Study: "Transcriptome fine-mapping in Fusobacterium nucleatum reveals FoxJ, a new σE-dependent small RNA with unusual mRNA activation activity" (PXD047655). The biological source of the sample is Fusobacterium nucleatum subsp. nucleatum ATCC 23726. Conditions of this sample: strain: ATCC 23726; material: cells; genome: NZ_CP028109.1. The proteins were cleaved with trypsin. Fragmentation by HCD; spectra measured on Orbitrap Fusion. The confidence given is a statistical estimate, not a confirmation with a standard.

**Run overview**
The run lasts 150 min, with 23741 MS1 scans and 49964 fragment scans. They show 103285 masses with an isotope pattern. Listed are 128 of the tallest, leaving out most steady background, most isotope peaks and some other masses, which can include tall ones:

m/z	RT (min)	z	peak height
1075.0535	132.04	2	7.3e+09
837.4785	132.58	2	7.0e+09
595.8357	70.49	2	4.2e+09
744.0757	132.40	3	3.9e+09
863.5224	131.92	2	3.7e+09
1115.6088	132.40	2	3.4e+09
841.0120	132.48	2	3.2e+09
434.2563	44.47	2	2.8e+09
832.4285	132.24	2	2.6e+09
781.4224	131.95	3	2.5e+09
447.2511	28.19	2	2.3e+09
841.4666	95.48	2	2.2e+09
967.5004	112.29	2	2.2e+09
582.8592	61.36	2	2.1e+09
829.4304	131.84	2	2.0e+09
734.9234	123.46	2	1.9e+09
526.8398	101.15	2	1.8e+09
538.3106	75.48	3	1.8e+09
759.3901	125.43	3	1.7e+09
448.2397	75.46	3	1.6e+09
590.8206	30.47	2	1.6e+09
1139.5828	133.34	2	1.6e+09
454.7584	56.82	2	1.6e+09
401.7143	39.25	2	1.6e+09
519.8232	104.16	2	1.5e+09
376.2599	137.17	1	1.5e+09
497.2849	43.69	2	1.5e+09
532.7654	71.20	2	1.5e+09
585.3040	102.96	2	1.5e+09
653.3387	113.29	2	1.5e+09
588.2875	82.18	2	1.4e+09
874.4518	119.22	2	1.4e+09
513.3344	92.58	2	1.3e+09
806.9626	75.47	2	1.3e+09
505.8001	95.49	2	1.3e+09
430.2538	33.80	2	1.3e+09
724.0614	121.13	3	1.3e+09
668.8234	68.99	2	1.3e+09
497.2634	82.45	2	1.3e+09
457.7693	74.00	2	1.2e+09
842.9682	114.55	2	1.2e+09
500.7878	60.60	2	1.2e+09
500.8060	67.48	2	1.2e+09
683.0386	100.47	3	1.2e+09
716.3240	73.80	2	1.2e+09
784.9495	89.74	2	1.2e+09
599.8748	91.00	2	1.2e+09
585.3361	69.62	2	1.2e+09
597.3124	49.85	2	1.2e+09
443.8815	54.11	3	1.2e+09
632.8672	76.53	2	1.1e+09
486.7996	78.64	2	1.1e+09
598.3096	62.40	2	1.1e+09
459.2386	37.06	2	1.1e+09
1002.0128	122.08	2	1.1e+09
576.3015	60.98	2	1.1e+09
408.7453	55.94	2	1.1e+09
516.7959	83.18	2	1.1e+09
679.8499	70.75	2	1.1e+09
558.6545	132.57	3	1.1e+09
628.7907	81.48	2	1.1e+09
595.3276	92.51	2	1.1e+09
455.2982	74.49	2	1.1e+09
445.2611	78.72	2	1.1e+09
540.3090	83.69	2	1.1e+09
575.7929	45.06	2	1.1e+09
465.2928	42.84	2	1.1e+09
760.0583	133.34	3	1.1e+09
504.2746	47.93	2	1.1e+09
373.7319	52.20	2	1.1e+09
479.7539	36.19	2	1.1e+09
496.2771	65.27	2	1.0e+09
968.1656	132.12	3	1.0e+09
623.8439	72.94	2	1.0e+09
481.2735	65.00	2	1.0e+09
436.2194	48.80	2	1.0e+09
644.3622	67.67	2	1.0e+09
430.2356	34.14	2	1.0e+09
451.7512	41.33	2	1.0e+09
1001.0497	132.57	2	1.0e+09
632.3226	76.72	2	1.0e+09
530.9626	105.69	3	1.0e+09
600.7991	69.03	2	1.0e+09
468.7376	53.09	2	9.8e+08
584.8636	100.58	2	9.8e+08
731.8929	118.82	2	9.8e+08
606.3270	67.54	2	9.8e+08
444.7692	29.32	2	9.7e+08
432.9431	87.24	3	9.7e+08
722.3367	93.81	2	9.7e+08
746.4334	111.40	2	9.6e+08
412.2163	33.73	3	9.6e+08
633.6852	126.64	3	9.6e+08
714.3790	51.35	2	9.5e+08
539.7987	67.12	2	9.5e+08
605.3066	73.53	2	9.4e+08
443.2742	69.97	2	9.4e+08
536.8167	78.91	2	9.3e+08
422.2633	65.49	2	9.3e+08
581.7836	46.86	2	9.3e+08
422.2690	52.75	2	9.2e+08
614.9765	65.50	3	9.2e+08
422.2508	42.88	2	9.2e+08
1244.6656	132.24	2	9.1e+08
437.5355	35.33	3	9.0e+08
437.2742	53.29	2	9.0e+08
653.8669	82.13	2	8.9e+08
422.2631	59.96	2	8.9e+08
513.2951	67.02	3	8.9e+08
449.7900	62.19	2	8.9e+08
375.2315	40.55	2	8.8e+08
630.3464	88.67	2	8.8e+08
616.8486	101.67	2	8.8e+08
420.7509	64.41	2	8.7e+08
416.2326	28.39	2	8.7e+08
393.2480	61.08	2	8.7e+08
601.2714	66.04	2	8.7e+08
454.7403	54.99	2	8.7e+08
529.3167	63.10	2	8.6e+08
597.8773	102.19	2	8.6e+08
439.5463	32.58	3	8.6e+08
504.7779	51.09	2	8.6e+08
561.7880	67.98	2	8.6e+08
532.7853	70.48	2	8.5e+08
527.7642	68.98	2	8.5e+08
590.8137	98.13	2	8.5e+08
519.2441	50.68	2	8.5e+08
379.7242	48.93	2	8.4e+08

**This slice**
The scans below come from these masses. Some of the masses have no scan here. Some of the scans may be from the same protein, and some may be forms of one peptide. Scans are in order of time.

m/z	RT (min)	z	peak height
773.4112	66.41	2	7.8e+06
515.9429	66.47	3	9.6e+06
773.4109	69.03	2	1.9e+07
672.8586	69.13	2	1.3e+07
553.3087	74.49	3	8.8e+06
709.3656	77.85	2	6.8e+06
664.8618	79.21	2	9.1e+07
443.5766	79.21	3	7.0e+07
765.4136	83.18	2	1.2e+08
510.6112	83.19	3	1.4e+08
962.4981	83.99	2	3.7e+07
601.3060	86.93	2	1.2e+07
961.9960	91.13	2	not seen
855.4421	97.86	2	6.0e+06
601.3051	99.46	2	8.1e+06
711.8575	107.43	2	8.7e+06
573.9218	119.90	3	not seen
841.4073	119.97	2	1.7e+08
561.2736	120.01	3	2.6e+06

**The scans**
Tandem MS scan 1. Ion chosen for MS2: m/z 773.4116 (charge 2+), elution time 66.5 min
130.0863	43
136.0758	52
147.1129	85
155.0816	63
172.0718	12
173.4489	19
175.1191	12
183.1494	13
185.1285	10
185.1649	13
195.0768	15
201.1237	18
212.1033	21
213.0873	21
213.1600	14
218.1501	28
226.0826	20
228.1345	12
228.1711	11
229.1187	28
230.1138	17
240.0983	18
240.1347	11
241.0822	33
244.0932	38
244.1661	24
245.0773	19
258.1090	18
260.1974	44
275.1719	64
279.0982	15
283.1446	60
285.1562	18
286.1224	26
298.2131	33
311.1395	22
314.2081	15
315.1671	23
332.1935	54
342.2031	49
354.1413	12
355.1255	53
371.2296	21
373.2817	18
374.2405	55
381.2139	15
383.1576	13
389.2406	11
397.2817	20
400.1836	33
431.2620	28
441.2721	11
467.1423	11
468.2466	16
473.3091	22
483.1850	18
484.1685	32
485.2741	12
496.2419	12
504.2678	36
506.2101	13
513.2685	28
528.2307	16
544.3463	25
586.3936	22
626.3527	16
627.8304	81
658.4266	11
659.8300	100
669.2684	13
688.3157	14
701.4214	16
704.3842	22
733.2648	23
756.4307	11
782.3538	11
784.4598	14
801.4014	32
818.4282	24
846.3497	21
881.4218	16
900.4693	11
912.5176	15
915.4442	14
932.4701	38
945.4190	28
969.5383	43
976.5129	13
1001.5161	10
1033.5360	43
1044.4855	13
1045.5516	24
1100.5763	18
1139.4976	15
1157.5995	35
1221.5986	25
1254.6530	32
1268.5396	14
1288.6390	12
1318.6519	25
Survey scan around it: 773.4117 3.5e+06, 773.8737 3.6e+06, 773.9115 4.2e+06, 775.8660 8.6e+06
Best candidate: KVPGMGGAM(ox)DLVVGAK
Posterior probability: 99%
Annotation:
130.0863,y1-NH3
147.1129,y1
201.1237,y2-NH3
218.1501,y2
228.1345,int. VGA
228.1711,b2
275.1719,y3
286.1224,int. PGM
374.2405,y4
473.3091,y5
586.3936,y6
627.8304,y14-CH4SO^2
659.8300,y14^2
701.4214,y7
784.4598,y8-CH4SO
912.5176,y10-CH4SO
969.5383,y11-CH4SO
976.5129,y10
1033.5360,y11
1100.5763,y12-CH4SO
1157.5995,y13-CH4SO
1221.5986,y13
1254.6530,y14-CH4SO
1318.6519,y14

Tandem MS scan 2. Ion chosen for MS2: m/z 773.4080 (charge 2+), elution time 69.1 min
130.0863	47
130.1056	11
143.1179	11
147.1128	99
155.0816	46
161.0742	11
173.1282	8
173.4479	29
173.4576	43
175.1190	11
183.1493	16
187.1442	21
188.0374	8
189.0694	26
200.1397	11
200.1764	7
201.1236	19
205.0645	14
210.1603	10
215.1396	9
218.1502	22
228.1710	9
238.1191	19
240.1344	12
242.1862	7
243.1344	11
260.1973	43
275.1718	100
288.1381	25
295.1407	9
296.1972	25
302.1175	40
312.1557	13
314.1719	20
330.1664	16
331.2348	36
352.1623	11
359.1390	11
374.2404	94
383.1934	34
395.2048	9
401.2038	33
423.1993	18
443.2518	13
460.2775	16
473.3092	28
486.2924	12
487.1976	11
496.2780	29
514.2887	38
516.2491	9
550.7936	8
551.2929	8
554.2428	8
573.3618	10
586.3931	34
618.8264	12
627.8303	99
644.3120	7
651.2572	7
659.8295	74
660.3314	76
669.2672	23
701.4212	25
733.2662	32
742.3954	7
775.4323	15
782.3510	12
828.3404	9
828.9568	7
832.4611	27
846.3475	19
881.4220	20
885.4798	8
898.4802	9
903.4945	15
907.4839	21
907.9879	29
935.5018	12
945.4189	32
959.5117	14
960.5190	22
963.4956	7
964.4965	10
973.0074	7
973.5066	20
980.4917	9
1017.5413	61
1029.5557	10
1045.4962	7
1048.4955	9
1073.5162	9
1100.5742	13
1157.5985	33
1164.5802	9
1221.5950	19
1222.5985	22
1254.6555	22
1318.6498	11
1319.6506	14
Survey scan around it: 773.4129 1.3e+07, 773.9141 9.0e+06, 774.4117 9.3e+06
The same precursor as scan 1, but 3 min later. A modification may sit on another residue here, which would move the fragments between the two sites. The peaks in common include scan 1's y3, y4, y5, y6, y7, y13, y14 and y14^2.
Best candidate: KVPGM(ox)GGAMDLVVGAK
Posterior probability: 99%
Annotation:
130.0863,y1-NH3
147.1128,y1
200.1397,y2-H2O
200.1764,a2
201.1236,y2-NH3
210.1603,b2-H2O
218.1502,y2
228.1710,b2
275.1718,y3
302.1175,int. PGM(ox)
359.1390,int. PGM(ox)G
374.2404,y4
443.2518,y9-H2O^2
473.3092,y5
487.1976,int. PGM(ox)GGA
586.3931,y6
627.8303,y14-CH4SO^2
659.8295,y14^2
660.3314,y14^2 isotope
701.4212,y7
832.4611,y8
885.4798,y9-H2O
903.4945,y9
960.5190,y10
1017.5413,y11
1073.5162,b11
1100.5742,y12-CH4SO
1157.5985,y13-CH4SO
1164.5802,y12
1221.5950,y13
1222.5985,y13 isotope
1254.6555,y14-CH4SO
1318.6498,y14
1319.6506,y14 isotope

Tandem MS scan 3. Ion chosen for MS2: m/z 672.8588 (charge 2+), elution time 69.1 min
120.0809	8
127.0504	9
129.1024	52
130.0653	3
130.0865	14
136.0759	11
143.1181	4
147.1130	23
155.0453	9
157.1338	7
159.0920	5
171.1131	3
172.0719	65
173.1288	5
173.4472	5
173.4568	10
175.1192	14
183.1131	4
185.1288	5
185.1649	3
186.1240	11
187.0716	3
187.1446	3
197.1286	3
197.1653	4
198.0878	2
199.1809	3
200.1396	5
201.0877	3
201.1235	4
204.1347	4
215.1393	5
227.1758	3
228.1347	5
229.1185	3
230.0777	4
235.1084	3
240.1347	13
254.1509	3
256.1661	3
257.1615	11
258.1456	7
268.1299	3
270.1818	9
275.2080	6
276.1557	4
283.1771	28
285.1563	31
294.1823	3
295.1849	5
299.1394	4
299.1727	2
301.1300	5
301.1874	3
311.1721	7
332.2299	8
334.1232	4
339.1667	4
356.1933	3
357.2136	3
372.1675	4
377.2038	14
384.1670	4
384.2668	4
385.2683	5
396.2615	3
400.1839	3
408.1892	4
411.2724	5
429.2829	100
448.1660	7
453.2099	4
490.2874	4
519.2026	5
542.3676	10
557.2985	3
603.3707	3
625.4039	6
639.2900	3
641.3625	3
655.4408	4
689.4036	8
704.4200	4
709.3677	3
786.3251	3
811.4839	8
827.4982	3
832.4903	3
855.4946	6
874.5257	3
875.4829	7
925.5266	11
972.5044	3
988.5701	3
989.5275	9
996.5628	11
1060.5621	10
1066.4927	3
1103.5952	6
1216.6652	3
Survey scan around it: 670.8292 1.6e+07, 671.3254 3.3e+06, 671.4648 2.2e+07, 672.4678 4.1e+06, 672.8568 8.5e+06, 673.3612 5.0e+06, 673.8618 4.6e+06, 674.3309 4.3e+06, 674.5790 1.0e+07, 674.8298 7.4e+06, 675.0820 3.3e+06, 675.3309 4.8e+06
Best candidate: GNLANWM(ox)IPGKK
Posterior probability: 99%
Annotation:
129.1024,y1-H2O
130.0865,y1-NH3
147.1130,y1
155.0453,b2-NH3
157.1338,int. LA-CO
159.0920,W immonium
172.0719,b2
185.1288,int. LA
186.1240,int. GK
200.1396,int. NL-CO
228.1347,int. NL
257.1615,a3
268.1299,b3-NH3
275.2080,y2
283.1771,int. PGK
285.1563,b3
299.1727,int. NLA
301.1300,int. NW
332.2299,y3
334.1232,int. WM(ox)
339.1667,b4-NH3
356.1933,b4
372.1675,int. ANW
396.2615,int. IPGK
411.2724,y4-H2O
429.2829,y4
448.1660,int. NWM(ox)
453.2099,b5-NH3
519.2026,int. ANWM(ox)
542.3676,y5
625.4039,y6-CH4SO
639.2900,b6-NH3
689.4036,y6
786.3251,b7-NH3
811.4839,y7-CH4SO
875.4829,y7
925.5266,y8-CH4SO
972.5044,y8-NH3
989.5275,y8
996.5628,y9-CH4SO
1060.5621,y9
Further peaks fit a co-eluting peptide: KLDNGITLITEK, charge 2, m/z 672.89; its peaks: y2 276.1557, b3 357.2136, y3 377.2038, y4 490.2874, y5 603.3707, b6 641.3625, y6 704.4200, b8 855.4946, y8 874.5257, y9 988.5701, y10 1103.5952

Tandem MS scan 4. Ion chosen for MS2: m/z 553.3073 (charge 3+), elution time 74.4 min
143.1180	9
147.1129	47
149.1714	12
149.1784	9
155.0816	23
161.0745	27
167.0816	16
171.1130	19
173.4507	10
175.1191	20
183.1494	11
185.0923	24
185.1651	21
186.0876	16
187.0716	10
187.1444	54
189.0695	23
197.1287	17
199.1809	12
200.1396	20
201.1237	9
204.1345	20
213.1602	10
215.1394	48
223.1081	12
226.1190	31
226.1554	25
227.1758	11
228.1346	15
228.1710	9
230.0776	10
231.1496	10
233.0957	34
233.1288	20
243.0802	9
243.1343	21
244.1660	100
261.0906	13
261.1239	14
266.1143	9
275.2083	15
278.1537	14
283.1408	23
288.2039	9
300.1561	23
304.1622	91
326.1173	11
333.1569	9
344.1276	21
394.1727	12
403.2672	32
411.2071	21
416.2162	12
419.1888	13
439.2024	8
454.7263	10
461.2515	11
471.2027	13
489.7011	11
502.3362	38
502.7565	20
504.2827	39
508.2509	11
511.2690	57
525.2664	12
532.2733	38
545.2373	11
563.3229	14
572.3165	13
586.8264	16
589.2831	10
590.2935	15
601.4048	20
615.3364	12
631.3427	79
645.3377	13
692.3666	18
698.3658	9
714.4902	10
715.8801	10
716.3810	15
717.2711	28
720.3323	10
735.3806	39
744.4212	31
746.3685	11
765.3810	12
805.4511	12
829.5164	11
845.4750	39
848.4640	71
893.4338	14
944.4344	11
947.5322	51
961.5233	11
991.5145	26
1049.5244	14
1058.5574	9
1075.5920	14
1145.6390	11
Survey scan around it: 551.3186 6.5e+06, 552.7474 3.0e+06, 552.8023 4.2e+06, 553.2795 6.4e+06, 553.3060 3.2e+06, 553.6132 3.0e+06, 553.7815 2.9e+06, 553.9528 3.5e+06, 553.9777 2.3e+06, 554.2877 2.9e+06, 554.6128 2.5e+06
Compared with scan 1, this peptide measures about 112.09 Da heavier. Recurring here: scan 1's b2 and y1. Moved by the same mass, divided by the ion's charge: that scan's y11 to 1145.6390 (y12 here), y14^2 to 715.8801 (y15^2 here).
Best candidate: KVPGMGGAMDLVVGAKK
Posterior probability: 90%
Annotation:
147.1129,y1
228.1710,b2
275.2083,y2
403.2672,y4
502.3362,y5
601.4048,y6
692.3666,b15^2
698.3658,b8
714.4902,y7
715.8801,y15^2
716.3810,y15^2 isotope
829.5164,y8
944.4344,b10
1145.6390,y12
Further peaks fit a co-eluting peptide: IGEIEATIMK, charge 2, m/z 552.80; its peaks: b2 171.1130, y2 278.1537, b3 300.1561, y5 563.3229, y7 805.4511, y9 991.5145

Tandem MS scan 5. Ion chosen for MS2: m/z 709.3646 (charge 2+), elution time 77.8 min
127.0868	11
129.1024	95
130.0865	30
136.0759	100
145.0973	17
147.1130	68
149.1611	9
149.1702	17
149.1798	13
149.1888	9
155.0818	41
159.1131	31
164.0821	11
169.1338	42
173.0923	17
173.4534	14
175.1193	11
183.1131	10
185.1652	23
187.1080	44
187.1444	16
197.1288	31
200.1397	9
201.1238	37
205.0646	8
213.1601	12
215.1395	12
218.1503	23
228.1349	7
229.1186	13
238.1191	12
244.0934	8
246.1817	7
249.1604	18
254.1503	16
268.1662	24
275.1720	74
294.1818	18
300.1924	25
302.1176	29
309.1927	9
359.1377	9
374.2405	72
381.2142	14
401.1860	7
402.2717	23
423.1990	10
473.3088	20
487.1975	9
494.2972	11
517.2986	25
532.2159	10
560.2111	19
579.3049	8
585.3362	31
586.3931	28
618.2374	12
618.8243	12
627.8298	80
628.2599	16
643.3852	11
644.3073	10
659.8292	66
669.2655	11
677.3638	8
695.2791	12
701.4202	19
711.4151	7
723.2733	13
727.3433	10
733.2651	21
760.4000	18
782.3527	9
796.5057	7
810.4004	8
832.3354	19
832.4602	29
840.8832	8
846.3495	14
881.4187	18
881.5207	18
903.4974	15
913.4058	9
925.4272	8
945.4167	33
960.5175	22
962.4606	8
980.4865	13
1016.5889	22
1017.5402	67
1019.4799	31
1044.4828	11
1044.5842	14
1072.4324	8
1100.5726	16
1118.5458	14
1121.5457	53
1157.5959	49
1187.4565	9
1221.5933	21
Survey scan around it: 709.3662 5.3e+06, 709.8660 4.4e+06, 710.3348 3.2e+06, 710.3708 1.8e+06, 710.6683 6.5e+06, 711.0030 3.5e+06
Relative to scan 2, the neutral mass is about 128.09 Da lighter. Shared peaks include that scan's y6, y7, y8, y9, y10, y11, y13 and y14^2. Moved by the same mass: scan 2's b11 to 945.4167 (b10 here).
Best candidate: VPGM(ox)GGAMDLVVGAK
Posterior probability: 99%
Annotation:
129.1024,y1-H2O
130.0865,y1-NH3
147.1130,y1
169.1338,a2
197.1288,b2
200.1397,y2-H2O
201.1238,y2-NH3
218.1503,y2
228.1349,int. VGA
254.1503,b3
275.1720,y3
302.1176,int. PGM(ox)
359.1377,int. PGM(ox)G
374.2405,y4
401.1860,b4
473.3088,y5
487.1975,int. PGM(ox)GGA
586.3931,y6
627.8298,y14-CH4SO^2
659.8292,y14^2
677.3638,precursor-CH4SO^2
701.4202,y7
832.3354,b9
832.4602,y8
881.4187,b10-CH4SO
903.4974,y9
945.4167,b10
960.5175,y10
980.4865,b11-CH4SO
1017.5402,y11
1044.4828,b11
1100.5726,y12-CH4SO
1157.5959,y13-CH4SO
1221.5933,y13
Further peaks fit a co-eluting peptide: ATLYDGSYHPVDSNDLSFK, charge 3, m/z 710.33; its peaks: b2 173.0923, y2 294.1818, y3 381.2142, y4 494.2972, y7 810.4004, y8 925.4272, y10 1121.5457

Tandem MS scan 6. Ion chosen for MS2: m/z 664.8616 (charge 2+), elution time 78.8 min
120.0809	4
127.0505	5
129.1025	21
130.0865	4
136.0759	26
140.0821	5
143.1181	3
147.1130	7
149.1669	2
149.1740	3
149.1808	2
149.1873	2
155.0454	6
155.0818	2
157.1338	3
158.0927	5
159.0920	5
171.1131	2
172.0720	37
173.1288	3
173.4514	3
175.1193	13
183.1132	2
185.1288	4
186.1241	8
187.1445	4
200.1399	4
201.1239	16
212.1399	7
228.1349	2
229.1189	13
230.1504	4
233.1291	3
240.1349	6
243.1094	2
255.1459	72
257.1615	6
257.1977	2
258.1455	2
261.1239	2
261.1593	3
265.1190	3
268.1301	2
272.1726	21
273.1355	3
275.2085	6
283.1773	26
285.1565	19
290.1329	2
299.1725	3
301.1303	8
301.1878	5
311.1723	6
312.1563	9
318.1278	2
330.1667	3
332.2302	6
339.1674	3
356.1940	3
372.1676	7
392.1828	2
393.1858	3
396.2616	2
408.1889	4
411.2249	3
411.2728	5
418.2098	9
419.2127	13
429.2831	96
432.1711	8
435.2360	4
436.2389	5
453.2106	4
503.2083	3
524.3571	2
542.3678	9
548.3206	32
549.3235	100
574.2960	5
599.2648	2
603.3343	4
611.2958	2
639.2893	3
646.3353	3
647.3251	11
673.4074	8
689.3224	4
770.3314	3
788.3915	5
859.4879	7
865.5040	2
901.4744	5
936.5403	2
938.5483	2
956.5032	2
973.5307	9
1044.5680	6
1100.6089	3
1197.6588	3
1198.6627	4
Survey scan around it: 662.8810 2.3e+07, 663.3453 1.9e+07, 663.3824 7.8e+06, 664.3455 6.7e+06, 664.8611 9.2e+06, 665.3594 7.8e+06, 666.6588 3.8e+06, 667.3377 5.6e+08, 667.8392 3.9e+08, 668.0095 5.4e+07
Compared with scan 3, the neutral mass is about 15.99 Da lighter. Recurring here: scan 3's b2, b3, b4, y1, y2, y3, y4 and y5. Moved by the same mass: scan 3's y6 to 673.4074, y7 to 859.4879, y8 to 973.5307, y9 to 1044.5680.
Best candidate: GNLANWMIPGKK
Posterior probability: 99%
Annotation:
129.1025,y1-H2O
130.0865,y1-NH3
147.1130,y1
155.0454,b2-NH3
159.0920,W immonium
172.0720,b2
257.1615,a3
257.1977,y2-H2O
268.1301,b3-NH3
275.2085,y2
283.1773,int. PGK
285.1565,b3
299.1725,int. NLA
332.2302,y3
339.1674,b4-NH3
356.1940,b4
372.1676,int. ANW
396.2616,int. IPGK
411.2728,y4-H2O
429.2831,y4
432.1711,int. NWM
453.2106,b5-NH3
503.2083,int. ANWM
542.3678,y5
639.2893,b6-NH3
673.4074,y6
770.3314,b7-NH3
859.4879,y7
956.5032,y8-NH3
973.5307,y8
1044.5680,y9

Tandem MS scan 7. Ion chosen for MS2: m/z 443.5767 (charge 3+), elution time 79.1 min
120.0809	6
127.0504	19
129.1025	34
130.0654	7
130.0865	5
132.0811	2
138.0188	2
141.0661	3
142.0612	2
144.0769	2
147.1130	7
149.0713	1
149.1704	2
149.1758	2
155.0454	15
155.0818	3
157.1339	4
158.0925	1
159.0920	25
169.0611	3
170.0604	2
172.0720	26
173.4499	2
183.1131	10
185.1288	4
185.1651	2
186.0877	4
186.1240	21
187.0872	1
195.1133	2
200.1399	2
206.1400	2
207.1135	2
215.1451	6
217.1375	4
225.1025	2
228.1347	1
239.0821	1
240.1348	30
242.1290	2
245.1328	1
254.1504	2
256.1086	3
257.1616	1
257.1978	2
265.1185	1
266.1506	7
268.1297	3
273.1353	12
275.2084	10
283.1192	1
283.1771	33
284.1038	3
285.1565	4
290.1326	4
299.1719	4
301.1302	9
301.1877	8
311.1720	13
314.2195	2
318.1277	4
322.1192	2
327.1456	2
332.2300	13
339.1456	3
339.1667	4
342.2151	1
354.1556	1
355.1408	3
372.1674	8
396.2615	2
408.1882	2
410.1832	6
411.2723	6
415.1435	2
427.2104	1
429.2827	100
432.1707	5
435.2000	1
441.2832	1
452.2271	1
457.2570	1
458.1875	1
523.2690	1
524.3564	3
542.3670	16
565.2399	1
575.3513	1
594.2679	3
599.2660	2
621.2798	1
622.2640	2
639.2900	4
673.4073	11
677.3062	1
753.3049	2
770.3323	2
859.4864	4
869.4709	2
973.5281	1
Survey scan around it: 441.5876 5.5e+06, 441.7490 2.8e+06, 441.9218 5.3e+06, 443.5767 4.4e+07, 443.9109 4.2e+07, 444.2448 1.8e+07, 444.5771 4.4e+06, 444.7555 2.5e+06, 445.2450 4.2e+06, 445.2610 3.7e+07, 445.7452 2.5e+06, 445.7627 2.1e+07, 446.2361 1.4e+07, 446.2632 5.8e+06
Same neutral mass as scan 6, in a different charge state and at about the same time. The peaks in common include that scan's y1, y2, y3, y4, y5, y6, y7 and y8.
Best candidate: GNLANWMIPGKK
Posterior probability: 99%
Annotation:
129.1025,y1-H2O
130.0865,y1-NH3
144.0769,a2
147.1130,y1
155.0454,b2-NH3
155.0818,int. PG
157.1339,int. LA-CO
158.0925,int. AN-CO
159.0920,W immonium
172.0720,b2
185.1288,int. LA
186.0877,int. AN
186.1240,int. GK
200.1399,int. NL-CO
215.1451,y4^2
217.1375,int. MI-CO
228.1347,int. NL
245.1328,int. MI
257.1616,a3
257.1978,y2-H2O
268.1297,b3-NH3
273.1353,int. NW-CO
275.2084,y2
283.1771,int. PGK
285.1565,b3
290.1326,int. WM-CO
299.1719,int. NLA
301.1302,int. NW
314.2195,y3-H2O
318.1277,int. WM
332.2300,y3
339.1667,b4-NH3
372.1674,int. ANW
396.2615,int. IPGK
411.2723,y4-H2O
429.2827,y4
432.1707,int. NWM
452.2271,b5-H2O
542.3670,y5
639.2900,b6-NH3
673.4073,y6
770.3323,b7-NH3
859.4864,y7
973.5281,y8

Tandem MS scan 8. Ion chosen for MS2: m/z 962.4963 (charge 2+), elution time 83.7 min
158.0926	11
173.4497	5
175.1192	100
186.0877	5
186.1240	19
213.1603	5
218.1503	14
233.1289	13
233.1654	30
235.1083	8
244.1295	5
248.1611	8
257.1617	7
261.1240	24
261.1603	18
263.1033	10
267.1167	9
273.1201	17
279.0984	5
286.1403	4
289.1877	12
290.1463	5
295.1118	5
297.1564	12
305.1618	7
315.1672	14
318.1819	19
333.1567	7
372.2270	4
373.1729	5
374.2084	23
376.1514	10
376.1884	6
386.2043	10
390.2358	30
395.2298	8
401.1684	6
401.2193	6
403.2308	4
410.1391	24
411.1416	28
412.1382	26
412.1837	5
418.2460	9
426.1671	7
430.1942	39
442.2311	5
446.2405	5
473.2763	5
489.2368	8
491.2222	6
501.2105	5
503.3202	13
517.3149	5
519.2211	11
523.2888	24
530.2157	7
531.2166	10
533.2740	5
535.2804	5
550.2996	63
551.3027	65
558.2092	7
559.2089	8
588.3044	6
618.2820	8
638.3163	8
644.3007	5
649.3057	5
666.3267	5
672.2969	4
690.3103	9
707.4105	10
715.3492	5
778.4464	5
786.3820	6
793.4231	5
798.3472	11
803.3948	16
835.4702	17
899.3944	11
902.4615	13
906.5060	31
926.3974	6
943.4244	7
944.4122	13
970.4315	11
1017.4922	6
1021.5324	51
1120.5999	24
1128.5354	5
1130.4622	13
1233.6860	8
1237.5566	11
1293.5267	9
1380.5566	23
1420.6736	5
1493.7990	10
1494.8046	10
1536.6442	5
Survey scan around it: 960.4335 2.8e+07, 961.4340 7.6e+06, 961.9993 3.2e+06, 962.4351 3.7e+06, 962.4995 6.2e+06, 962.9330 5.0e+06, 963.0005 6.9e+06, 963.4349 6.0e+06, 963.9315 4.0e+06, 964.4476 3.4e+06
Best candidate: GKEDPYLVNAGGGYITAAK
Posterior probability: 99%
Annotation:
186.1240,b2
218.1503,y2
289.1877,y3
297.1564,b3-H2O
315.1672,b3
372.2270,y4-H2O
390.2358,y4
412.1837,b4-H2O
430.1942,b4
503.3202,y5
672.2969,b6-H2O
690.3103,b6
803.3948,b7
902.4615,b8
1494.8046,y15
Further peaks fit a co-eluting peptide: FLGAGVSYC(cam)ATC(cam)DGAFTK, charge 2, m/z 962.93; its peaks: y2 248.1611, b2 261.1603, b3 318.1819, y3 395.2298, b5 446.2405, y5 523.2888, y6 638.3163, y7 798.3472, y8 899.3944, y9 970.4315, y10 1130.4622, y11 1293.5267, y12 1380.5566, y14 1536.6442

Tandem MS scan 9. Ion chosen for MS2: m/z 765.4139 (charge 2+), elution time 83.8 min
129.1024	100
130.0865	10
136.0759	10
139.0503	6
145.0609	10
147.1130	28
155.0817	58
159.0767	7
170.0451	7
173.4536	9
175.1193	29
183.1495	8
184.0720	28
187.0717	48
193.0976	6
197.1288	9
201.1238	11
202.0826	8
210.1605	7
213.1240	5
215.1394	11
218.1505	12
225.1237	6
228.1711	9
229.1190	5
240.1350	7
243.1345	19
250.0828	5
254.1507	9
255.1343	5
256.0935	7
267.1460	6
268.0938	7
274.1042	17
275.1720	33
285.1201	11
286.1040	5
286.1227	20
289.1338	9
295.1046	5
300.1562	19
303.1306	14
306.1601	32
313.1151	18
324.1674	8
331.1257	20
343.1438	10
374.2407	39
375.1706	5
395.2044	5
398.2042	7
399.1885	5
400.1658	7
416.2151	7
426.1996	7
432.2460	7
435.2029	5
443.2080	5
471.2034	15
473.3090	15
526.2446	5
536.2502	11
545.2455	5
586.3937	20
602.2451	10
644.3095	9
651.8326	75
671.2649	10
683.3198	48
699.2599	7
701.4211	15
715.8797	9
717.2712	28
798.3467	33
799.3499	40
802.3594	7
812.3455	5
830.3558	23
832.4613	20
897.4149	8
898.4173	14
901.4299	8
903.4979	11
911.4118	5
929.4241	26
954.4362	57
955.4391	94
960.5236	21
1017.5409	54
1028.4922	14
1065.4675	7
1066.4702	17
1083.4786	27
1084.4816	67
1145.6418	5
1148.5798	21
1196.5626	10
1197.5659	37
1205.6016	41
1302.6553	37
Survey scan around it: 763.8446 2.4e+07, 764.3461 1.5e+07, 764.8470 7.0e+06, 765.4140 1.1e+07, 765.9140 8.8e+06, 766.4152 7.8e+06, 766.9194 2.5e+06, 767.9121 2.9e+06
Against scan 2, this peptide measures about 15.99 Da lighter. Recurring here: scan 2's y4, y5, y6, y7, y8, y9, y10 and y11. Shifted by that mass, divided by the ion's charge: scan 2's y12 to 1148.5798, y13 to 1205.6016, y14 to 1302.6553, y14^2 to 651.8326.
Best candidate: KVPGMGGAMDLVVGAK
Posterior probability: 99%
Annotation:
129.1024,y1-H2O
130.0865,y1-NH3
147.1130,y1
201.1238,y2-NH3
210.1605,b2-H2O
218.1505,y2
228.1711,b2
254.1507,int. VPG
275.1720,y3
286.1227,int. PGM
343.1438,int. PGMG
374.2407,y4
400.1658,int. PGMGG
471.2034,int. PGMGGA
473.3090,y5
586.3937,y6
651.8326,y14^2
701.4211,y7
832.4613,y8
903.4979,y9
960.5236,y10
1017.5409,y11
1148.5798,y12
1205.6016,y13
1302.6553,y14
Further peaks fit a co-eluting peptide: GSGELEGVDFTEMR, charge 2, m/z 763.84; its peaks: b2 145.0609, y1 175.1193, b3 202.0826, y2 306.1601, b4 331.1257, y3 435.2029, y4 536.2502, y5 683.3198, y6 798.3467, y7 897.4149, y8 954.4362, y9 1083.4786, y10 1196.5626

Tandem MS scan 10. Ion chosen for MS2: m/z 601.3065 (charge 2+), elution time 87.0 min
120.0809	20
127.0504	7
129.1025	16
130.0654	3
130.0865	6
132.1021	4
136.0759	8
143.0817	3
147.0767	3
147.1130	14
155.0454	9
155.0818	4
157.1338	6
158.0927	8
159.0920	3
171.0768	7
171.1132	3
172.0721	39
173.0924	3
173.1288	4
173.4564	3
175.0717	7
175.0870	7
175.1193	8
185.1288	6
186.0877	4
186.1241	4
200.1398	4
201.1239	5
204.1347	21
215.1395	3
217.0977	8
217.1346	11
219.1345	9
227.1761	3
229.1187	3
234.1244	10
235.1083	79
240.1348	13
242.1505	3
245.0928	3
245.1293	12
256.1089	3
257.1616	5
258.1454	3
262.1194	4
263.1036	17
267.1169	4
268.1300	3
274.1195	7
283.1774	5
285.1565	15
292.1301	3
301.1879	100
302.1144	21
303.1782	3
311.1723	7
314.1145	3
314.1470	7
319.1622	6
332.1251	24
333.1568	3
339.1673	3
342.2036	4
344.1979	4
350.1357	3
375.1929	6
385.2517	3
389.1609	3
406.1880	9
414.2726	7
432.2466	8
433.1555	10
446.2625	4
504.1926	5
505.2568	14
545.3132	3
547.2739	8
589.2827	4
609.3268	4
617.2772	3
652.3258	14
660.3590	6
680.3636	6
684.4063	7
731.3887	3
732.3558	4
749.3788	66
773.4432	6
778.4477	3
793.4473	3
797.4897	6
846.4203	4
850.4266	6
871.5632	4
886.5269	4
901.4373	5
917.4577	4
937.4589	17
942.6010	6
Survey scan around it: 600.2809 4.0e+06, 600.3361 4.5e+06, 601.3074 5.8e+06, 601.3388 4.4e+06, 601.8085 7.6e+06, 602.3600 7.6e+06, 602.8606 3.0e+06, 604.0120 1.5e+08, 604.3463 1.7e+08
Against scan 7, the neutral mass is about 127.11 Da lighter. The peaks in common include that scan's b2, b3 and y1. Shifted by that mass: that scan's y8 to 846.4203 (y7 here).
Best candidate: GNLAN(deam)WMIPGK
Posterior probability: 99%
Annotation:
129.1025,y1-H2O
130.0865,y1-NH3
147.1130,y1
155.0454,b2-NH3
159.0920,W immonium
172.0721,b2
186.1241,y2-H2O
204.1347,y2
257.1616,a3
268.1300,b3-NH3
283.1774,y3-H2O
285.1565,b3
301.1879,y3
339.1673,b4-NH3
414.2726,y4
433.1555,int. N(deam)WM
504.1926,int. AN(deam)WM
545.3132,y5
731.3887,y6
846.4203,y7
917.4577,y8

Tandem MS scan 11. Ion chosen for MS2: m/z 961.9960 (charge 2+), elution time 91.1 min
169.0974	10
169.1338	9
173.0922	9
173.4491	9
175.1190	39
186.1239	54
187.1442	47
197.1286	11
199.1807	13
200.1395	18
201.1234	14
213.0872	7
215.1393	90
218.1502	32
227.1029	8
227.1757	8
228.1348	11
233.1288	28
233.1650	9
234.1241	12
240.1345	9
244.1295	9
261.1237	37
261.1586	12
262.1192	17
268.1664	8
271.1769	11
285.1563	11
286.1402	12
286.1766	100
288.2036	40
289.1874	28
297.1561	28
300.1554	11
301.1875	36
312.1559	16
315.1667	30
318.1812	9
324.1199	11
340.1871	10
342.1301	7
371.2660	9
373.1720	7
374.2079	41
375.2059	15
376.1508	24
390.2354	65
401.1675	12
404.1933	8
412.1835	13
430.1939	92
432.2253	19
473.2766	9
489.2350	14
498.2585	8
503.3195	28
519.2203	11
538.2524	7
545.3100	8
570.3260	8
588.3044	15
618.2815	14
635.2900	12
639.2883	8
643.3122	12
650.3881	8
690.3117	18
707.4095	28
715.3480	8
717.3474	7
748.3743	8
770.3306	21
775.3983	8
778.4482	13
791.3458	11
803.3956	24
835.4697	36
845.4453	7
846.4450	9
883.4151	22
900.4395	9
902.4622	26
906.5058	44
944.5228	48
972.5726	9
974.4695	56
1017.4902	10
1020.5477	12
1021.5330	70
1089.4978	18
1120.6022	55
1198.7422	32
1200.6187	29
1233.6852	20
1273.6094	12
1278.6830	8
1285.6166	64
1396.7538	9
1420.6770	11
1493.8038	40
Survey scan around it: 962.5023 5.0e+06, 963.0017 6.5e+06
Best candidate: GKEDPYLVN(deam)AGAGFITAAK
Posterior probability: 99%
Annotation:
169.0974,b2-NH3
186.1239,b2
200.1395,y2-H2O
201.1234,y2-NH3
218.1502,y2
244.1295,int. TAA
268.1664,int. ITA-H2O
271.1769,y3-H2O
286.1402,int. VN(deam)A
286.1766,int. ITA
289.1874,y3
297.1561,b3-H2O
315.1667,b3
318.1812,int. GFI
324.1199,int. EDP-H2O
342.1301,int. EDP
373.1720,int. KED
374.2079,int. PYL
376.1508,int. DPY
390.2354,y4
412.1835,b4-H2O
430.1939,b4
473.2766,int. PYLV
489.2350,int. DPYL
503.3195,y5
588.3044,int. PYLVN(deam)
650.3881,y6
690.3117,b6
707.4095,y7
775.3983,a7
778.4482,y8
803.3956,b7
835.4697,y9
902.4622,b8
906.5058,y10
1017.4902,b9
1021.5330,y11
1120.6022,y12
1233.6852,y13
1273.6094,b13
1396.7538,y14
1420.6770,b14
1493.8038,y15

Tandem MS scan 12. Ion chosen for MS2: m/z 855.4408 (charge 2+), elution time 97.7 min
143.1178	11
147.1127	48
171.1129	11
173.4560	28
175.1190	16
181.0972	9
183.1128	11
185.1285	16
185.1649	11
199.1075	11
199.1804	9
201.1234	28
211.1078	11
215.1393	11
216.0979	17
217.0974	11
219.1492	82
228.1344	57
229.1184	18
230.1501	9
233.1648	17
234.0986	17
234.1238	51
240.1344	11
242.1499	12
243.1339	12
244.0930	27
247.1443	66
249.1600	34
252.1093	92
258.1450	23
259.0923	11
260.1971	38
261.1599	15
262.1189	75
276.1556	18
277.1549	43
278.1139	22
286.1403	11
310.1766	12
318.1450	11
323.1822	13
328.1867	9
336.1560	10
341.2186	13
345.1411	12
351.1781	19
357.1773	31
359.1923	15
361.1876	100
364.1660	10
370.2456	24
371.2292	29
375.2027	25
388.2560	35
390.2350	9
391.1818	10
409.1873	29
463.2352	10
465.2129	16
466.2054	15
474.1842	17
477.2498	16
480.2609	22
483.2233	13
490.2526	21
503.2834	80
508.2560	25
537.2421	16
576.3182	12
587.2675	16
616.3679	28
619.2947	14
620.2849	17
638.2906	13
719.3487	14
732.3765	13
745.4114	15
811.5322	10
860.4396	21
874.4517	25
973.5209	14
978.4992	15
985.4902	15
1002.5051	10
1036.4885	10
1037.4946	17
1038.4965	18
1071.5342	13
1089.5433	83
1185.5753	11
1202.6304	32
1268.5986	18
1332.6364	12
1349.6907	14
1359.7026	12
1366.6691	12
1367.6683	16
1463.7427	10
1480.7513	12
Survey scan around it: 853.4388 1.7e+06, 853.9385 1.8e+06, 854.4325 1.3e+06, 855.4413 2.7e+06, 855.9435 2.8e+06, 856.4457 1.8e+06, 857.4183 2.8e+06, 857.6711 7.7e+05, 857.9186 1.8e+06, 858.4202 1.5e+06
Best candidate: GGHVDATVLGALEVDEK
Posterior probability: 99%
Annotation:
147.1127,y1
234.0986,b3-H2O
252.1093,b3
258.1450,y2-H2O
276.1556,y2
323.1822,a4
351.1781,b4
391.1818,y3
466.2054,b5
490.2526,y4
537.2421,b6
619.2947,y5
620.2849,b7-H2O
638.2906,b7
719.3487,b8-H2O
732.3765,y6
860.4396,y8
973.5209,y9
978.4992,b11
1359.7026,y13

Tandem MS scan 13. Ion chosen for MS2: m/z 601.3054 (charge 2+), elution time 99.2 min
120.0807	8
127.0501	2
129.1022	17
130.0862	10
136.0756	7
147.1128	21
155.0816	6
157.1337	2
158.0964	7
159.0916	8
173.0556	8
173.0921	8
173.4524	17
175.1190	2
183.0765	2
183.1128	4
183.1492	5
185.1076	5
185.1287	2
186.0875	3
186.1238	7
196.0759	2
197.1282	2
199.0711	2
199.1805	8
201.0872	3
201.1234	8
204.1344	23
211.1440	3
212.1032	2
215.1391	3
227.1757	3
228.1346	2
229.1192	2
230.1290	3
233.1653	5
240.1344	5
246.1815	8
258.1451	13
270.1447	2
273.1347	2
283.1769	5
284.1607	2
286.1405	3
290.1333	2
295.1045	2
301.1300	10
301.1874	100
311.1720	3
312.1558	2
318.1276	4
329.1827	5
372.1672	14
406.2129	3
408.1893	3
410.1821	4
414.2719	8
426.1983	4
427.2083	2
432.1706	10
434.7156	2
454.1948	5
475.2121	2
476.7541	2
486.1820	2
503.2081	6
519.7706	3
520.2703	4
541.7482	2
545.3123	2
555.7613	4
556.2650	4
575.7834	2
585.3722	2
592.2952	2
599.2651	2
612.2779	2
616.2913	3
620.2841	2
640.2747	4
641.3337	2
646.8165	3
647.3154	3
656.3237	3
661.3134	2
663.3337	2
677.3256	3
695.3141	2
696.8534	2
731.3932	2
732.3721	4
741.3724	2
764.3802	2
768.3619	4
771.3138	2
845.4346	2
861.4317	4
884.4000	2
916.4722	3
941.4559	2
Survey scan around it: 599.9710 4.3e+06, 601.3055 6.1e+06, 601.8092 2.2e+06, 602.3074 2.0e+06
Same precursor as scan 10, but 12 min later. A modification may sit on another residue here, which would move the fragments between the two sites. Recurring here: that scan's y1, y2, y3, y4, y5 and y6.
Best candidate: GN(deam)LANWMIPGK
Posterior probability: 98%
Annotation:
129.1022,y1-H2O
130.0862,y1-NH3
147.1128,y1
155.0816,int. PG
157.1337,int. LA-CO
159.0916,W immonium
173.0556,b2
183.1492,int. IP-CO
185.1287,int. LA
186.0875,int. AN
186.1238,y2-H2O
201.1234,int. N(deam)L-CO
204.1344,y2
211.1440,int. IP
229.1192,int. N(deam)L
258.1451,a3
273.1347,int. NW-CO
283.1769,y3-H2O
284.1607,y3-NH3
286.1405,b3
290.1333,int. WM-CO
301.1300,int. NW
301.1874,y3
318.1276,int. WM
372.1672,int. ANW
414.2719,y4
432.1706,int. NWM
454.1948,b5-NH3
503.2081,int. ANWM
545.3123,y5
592.2952,precursor-H2O^2
640.2747,b6-NH3
731.3932,y6
771.3138,b7-NH3
845.4346,y7
884.4000,b8-NH3
916.4722,y8

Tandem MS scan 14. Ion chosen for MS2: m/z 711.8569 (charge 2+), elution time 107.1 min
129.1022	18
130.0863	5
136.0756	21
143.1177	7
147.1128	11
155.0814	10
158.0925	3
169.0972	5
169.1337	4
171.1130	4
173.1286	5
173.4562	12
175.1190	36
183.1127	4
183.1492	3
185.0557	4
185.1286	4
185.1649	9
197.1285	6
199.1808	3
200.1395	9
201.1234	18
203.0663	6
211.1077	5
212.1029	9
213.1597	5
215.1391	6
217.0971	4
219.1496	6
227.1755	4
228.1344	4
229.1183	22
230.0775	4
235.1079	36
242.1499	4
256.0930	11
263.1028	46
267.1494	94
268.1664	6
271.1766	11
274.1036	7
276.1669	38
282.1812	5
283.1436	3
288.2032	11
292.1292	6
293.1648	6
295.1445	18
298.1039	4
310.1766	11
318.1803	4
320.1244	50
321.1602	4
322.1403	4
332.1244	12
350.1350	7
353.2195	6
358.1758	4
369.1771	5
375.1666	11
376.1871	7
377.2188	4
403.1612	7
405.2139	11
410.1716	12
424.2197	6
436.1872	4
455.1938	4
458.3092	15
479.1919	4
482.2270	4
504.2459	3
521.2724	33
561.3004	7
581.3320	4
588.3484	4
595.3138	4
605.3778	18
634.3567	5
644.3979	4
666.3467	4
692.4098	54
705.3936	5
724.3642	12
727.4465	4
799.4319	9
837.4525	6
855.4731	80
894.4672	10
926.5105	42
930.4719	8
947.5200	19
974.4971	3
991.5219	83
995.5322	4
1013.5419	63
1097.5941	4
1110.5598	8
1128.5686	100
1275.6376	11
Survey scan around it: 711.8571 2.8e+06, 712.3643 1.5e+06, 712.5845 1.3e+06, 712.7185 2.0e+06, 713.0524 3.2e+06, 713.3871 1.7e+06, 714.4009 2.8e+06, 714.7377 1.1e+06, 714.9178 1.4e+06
Best candidate: FFDSAYSFGIIR
Posterior probability: 99%
Annotation:
136.0756,Y immonium
143.1177,int. GI-CO
158.0925,y1-NH3
171.1130,int. GI
175.1190,y1
185.0557,int. DS-H2O
199.1808,int. II-CO
203.0663,int. DS
227.1755,int. II
235.1079,int. AY
256.0930,int. DSA-H2O
263.1028,int. FD
267.1494,a2
271.1766,y2-NH3
274.1036,int. DSA
288.2032,y2
292.1292,int. SFG
295.1445,b2
318.1803,int. FGI
322.1403,int. SAY
332.1244,int. FDS-H2O
350.1350,int. FDS
405.2139,int. SFGI
410.1716,b3
455.1938,int. YSFG
458.3092,y4
479.1919,b4-H2O
588.3484,y5-NH3
605.3778,y5
692.4098,y6
855.4731,y7
926.5105,y8
995.5322,y9-H2O
1013.5419,y9
1110.5598,y10-H2O
1128.5686,y10
1275.6376,y11

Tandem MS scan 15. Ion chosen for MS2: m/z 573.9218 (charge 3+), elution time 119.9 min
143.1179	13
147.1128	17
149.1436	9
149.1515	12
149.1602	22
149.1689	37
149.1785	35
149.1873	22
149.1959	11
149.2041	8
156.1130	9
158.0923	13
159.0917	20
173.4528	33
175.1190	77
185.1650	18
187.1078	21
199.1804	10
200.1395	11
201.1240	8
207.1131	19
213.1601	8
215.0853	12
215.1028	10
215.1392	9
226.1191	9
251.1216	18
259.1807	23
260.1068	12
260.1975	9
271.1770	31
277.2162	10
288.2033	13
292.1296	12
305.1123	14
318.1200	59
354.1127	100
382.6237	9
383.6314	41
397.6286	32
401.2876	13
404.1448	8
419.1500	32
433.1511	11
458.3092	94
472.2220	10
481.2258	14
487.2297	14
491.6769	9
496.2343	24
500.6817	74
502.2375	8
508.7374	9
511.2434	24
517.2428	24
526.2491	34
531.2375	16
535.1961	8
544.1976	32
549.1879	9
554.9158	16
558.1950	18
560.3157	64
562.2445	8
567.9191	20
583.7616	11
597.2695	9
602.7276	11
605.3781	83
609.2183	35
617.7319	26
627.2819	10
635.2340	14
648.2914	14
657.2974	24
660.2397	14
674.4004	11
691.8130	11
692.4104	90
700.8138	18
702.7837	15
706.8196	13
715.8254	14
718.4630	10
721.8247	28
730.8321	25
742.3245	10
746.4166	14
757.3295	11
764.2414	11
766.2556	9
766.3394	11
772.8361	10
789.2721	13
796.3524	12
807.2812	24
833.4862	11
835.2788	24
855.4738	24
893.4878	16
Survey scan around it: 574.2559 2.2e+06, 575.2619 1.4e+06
Relative to scan 14, the neutral mass is about 297.04 Da heavier. The peaks in common include that scan's y1, y2, y4, y5, y6 and y7.
Best candidate: GAMFFDSAYSFGIIR with a calcium ion in place of two protons (+37.947 Da); the site is not settled
Posterior probability: 90%
Annotation:
158.0923,y1-NH3
175.1190,y1
260.1068,b3
271.1770,y2-NH3
288.2033,y2
292.1296,int. SFG
401.2876,y3
458.3092,y4
531.2375,y13^3
554.9158,y14^3
567.9191,precursor-H2O^3
583.7616,y10^2
605.3781,y5
648.2914,y11-H2O^2
657.2974,y11^2
674.4004,y6-H2O
692.4104,y6
721.8247,y12-H2O^2
730.8321,y12^2
796.3524,y13^2
855.4738,y7

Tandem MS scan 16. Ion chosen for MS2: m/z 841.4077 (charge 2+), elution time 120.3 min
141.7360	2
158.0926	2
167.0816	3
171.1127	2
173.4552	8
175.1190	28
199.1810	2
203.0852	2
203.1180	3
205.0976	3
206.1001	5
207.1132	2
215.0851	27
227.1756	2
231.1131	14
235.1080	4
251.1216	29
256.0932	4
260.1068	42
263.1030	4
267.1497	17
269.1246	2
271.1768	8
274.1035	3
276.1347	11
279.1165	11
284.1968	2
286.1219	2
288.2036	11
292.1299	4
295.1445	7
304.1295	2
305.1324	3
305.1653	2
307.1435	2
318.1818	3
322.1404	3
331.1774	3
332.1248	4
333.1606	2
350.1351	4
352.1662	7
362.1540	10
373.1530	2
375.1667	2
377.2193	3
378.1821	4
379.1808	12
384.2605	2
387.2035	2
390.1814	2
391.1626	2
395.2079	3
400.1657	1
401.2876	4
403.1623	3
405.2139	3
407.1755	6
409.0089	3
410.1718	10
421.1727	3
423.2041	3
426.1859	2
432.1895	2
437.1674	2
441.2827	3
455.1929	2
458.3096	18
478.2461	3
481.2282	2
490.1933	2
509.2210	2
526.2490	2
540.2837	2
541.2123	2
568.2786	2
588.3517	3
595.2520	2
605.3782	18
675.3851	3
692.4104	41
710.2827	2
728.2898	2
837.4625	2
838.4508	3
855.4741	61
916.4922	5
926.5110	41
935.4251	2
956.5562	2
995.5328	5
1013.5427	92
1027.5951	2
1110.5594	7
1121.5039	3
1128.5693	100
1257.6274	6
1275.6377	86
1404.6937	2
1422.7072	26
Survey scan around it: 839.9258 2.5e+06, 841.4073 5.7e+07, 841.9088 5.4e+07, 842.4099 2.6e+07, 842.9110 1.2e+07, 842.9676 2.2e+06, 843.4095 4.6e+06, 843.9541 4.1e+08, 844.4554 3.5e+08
Against scan 15, the neutral mass is about 37.94 Da lighter. Recurring here: scan 15's b3, y1, y2, y3, y4, y5, y6 and y7.
Best candidate: GAMFFDSAYSFGIIR
Posterior probability: 99%
Annotation:
158.0926,y1-NH3
171.1127,int. GI
175.1190,y1
199.1810,int. II-CO
203.0852,int. AM
205.0976,int. FG
207.1132,int. AY-CO
227.1756,int. II
235.1080,int. AY
251.1216,int. MF-CO
256.0932,int. DSA-H2O
260.1068,b3
263.1030,int. FD
267.1497,int. FF-CO
271.1768,y2-NH3
274.1035,int. DSA
279.1165,int. MF
284.1968,int. GII
288.2036,y2
292.1299,int. SFG
295.1445,int. FF
304.1295,int. SAY-H2O
318.1818,int. FGI
322.1404,int. SAY
332.1248,int. FDS-H2O
350.1351,int. FDS
379.1808,a4
384.2605,y3-NH3
401.2876,y3
405.2139,int. SFGI
407.1755,b4
410.1718,int. FFD
421.1727,int. FDSA
426.1859,int. MFF
437.1674,int. DSAY
441.2827,y4-NH3
455.1929,int. YSFG
458.3096,y4
541.2123,int. MFFD
588.3517,y5-NH3
605.3782,y5
675.3851,y6-NH3
692.4104,y6
837.4625,y7-H2O
838.4508,y7-NH3
855.4741,y7
926.5110,y8
995.5328,y9-H2O
1013.5427,y9
1110.5594,y10-H2O
1128.5693,y10
1257.6274,y11-H2O
1275.6377,y11
1404.6937,y12-H2O
1422.7072,y12

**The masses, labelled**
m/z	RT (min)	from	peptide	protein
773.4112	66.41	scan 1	KVPGMGGAM(ox)DLVVGAK	dxnH2
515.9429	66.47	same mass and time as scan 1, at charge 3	KVPGMGGAM(ox)DLVVGAK	dxnH2
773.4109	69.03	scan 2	KVPGM(ox)GGAMDLVVGAK	dxnH2
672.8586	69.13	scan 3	GNLANWM(ox)IPGKK	dxnH2
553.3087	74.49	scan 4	KVPGMGGAMDLVVGAKK	dxnH2
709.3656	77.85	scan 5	VPGM(ox)GGAMDLVVGAK	dxnH2
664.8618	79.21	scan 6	GNLANWMIPGKK	dxnH2
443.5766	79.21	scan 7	GNLANWMIPGKK	dxnH2
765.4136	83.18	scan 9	KVPGMGGAMDLVVGAK	dxnH2
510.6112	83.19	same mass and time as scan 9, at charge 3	KVPGMGGAMDLVVGAK	dxnH2
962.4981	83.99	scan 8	GKEDPYLVNAGGGYITAAK	a variant or close relative of dxnH2
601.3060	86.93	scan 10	GNLAN(deam)WMIPGK	dxnH2
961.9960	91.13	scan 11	GKEDPYLVN(deam)AGAGFITAAK	dxnH2
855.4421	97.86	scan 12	GGHVDATVLGALEVDEK	dxnH2
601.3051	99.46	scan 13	GN(deam)LANWMIPGK	dxnH2
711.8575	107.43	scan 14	FFDSAYSFGIIR	dxnH2
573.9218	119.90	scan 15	GAMFFDSAYSFGIIR with a calcium ion in place of two protons (+37.947 Da) (unlocalised)	dxnH2
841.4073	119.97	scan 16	GAMFFDSAYSFGIIR	dxnH2
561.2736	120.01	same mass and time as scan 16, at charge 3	GAMFFDSAYSFGIIR	dxnH2

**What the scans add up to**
- Scans 1, 2, 3, 4, 5, 6, 7, 8, 9, 10, 11, 12, 13, 14, 15 and 16: 10 peptides of 3-oxoacid CoA-transferase, B subunit (dxnH2, D5RCS1) or of its close relatives.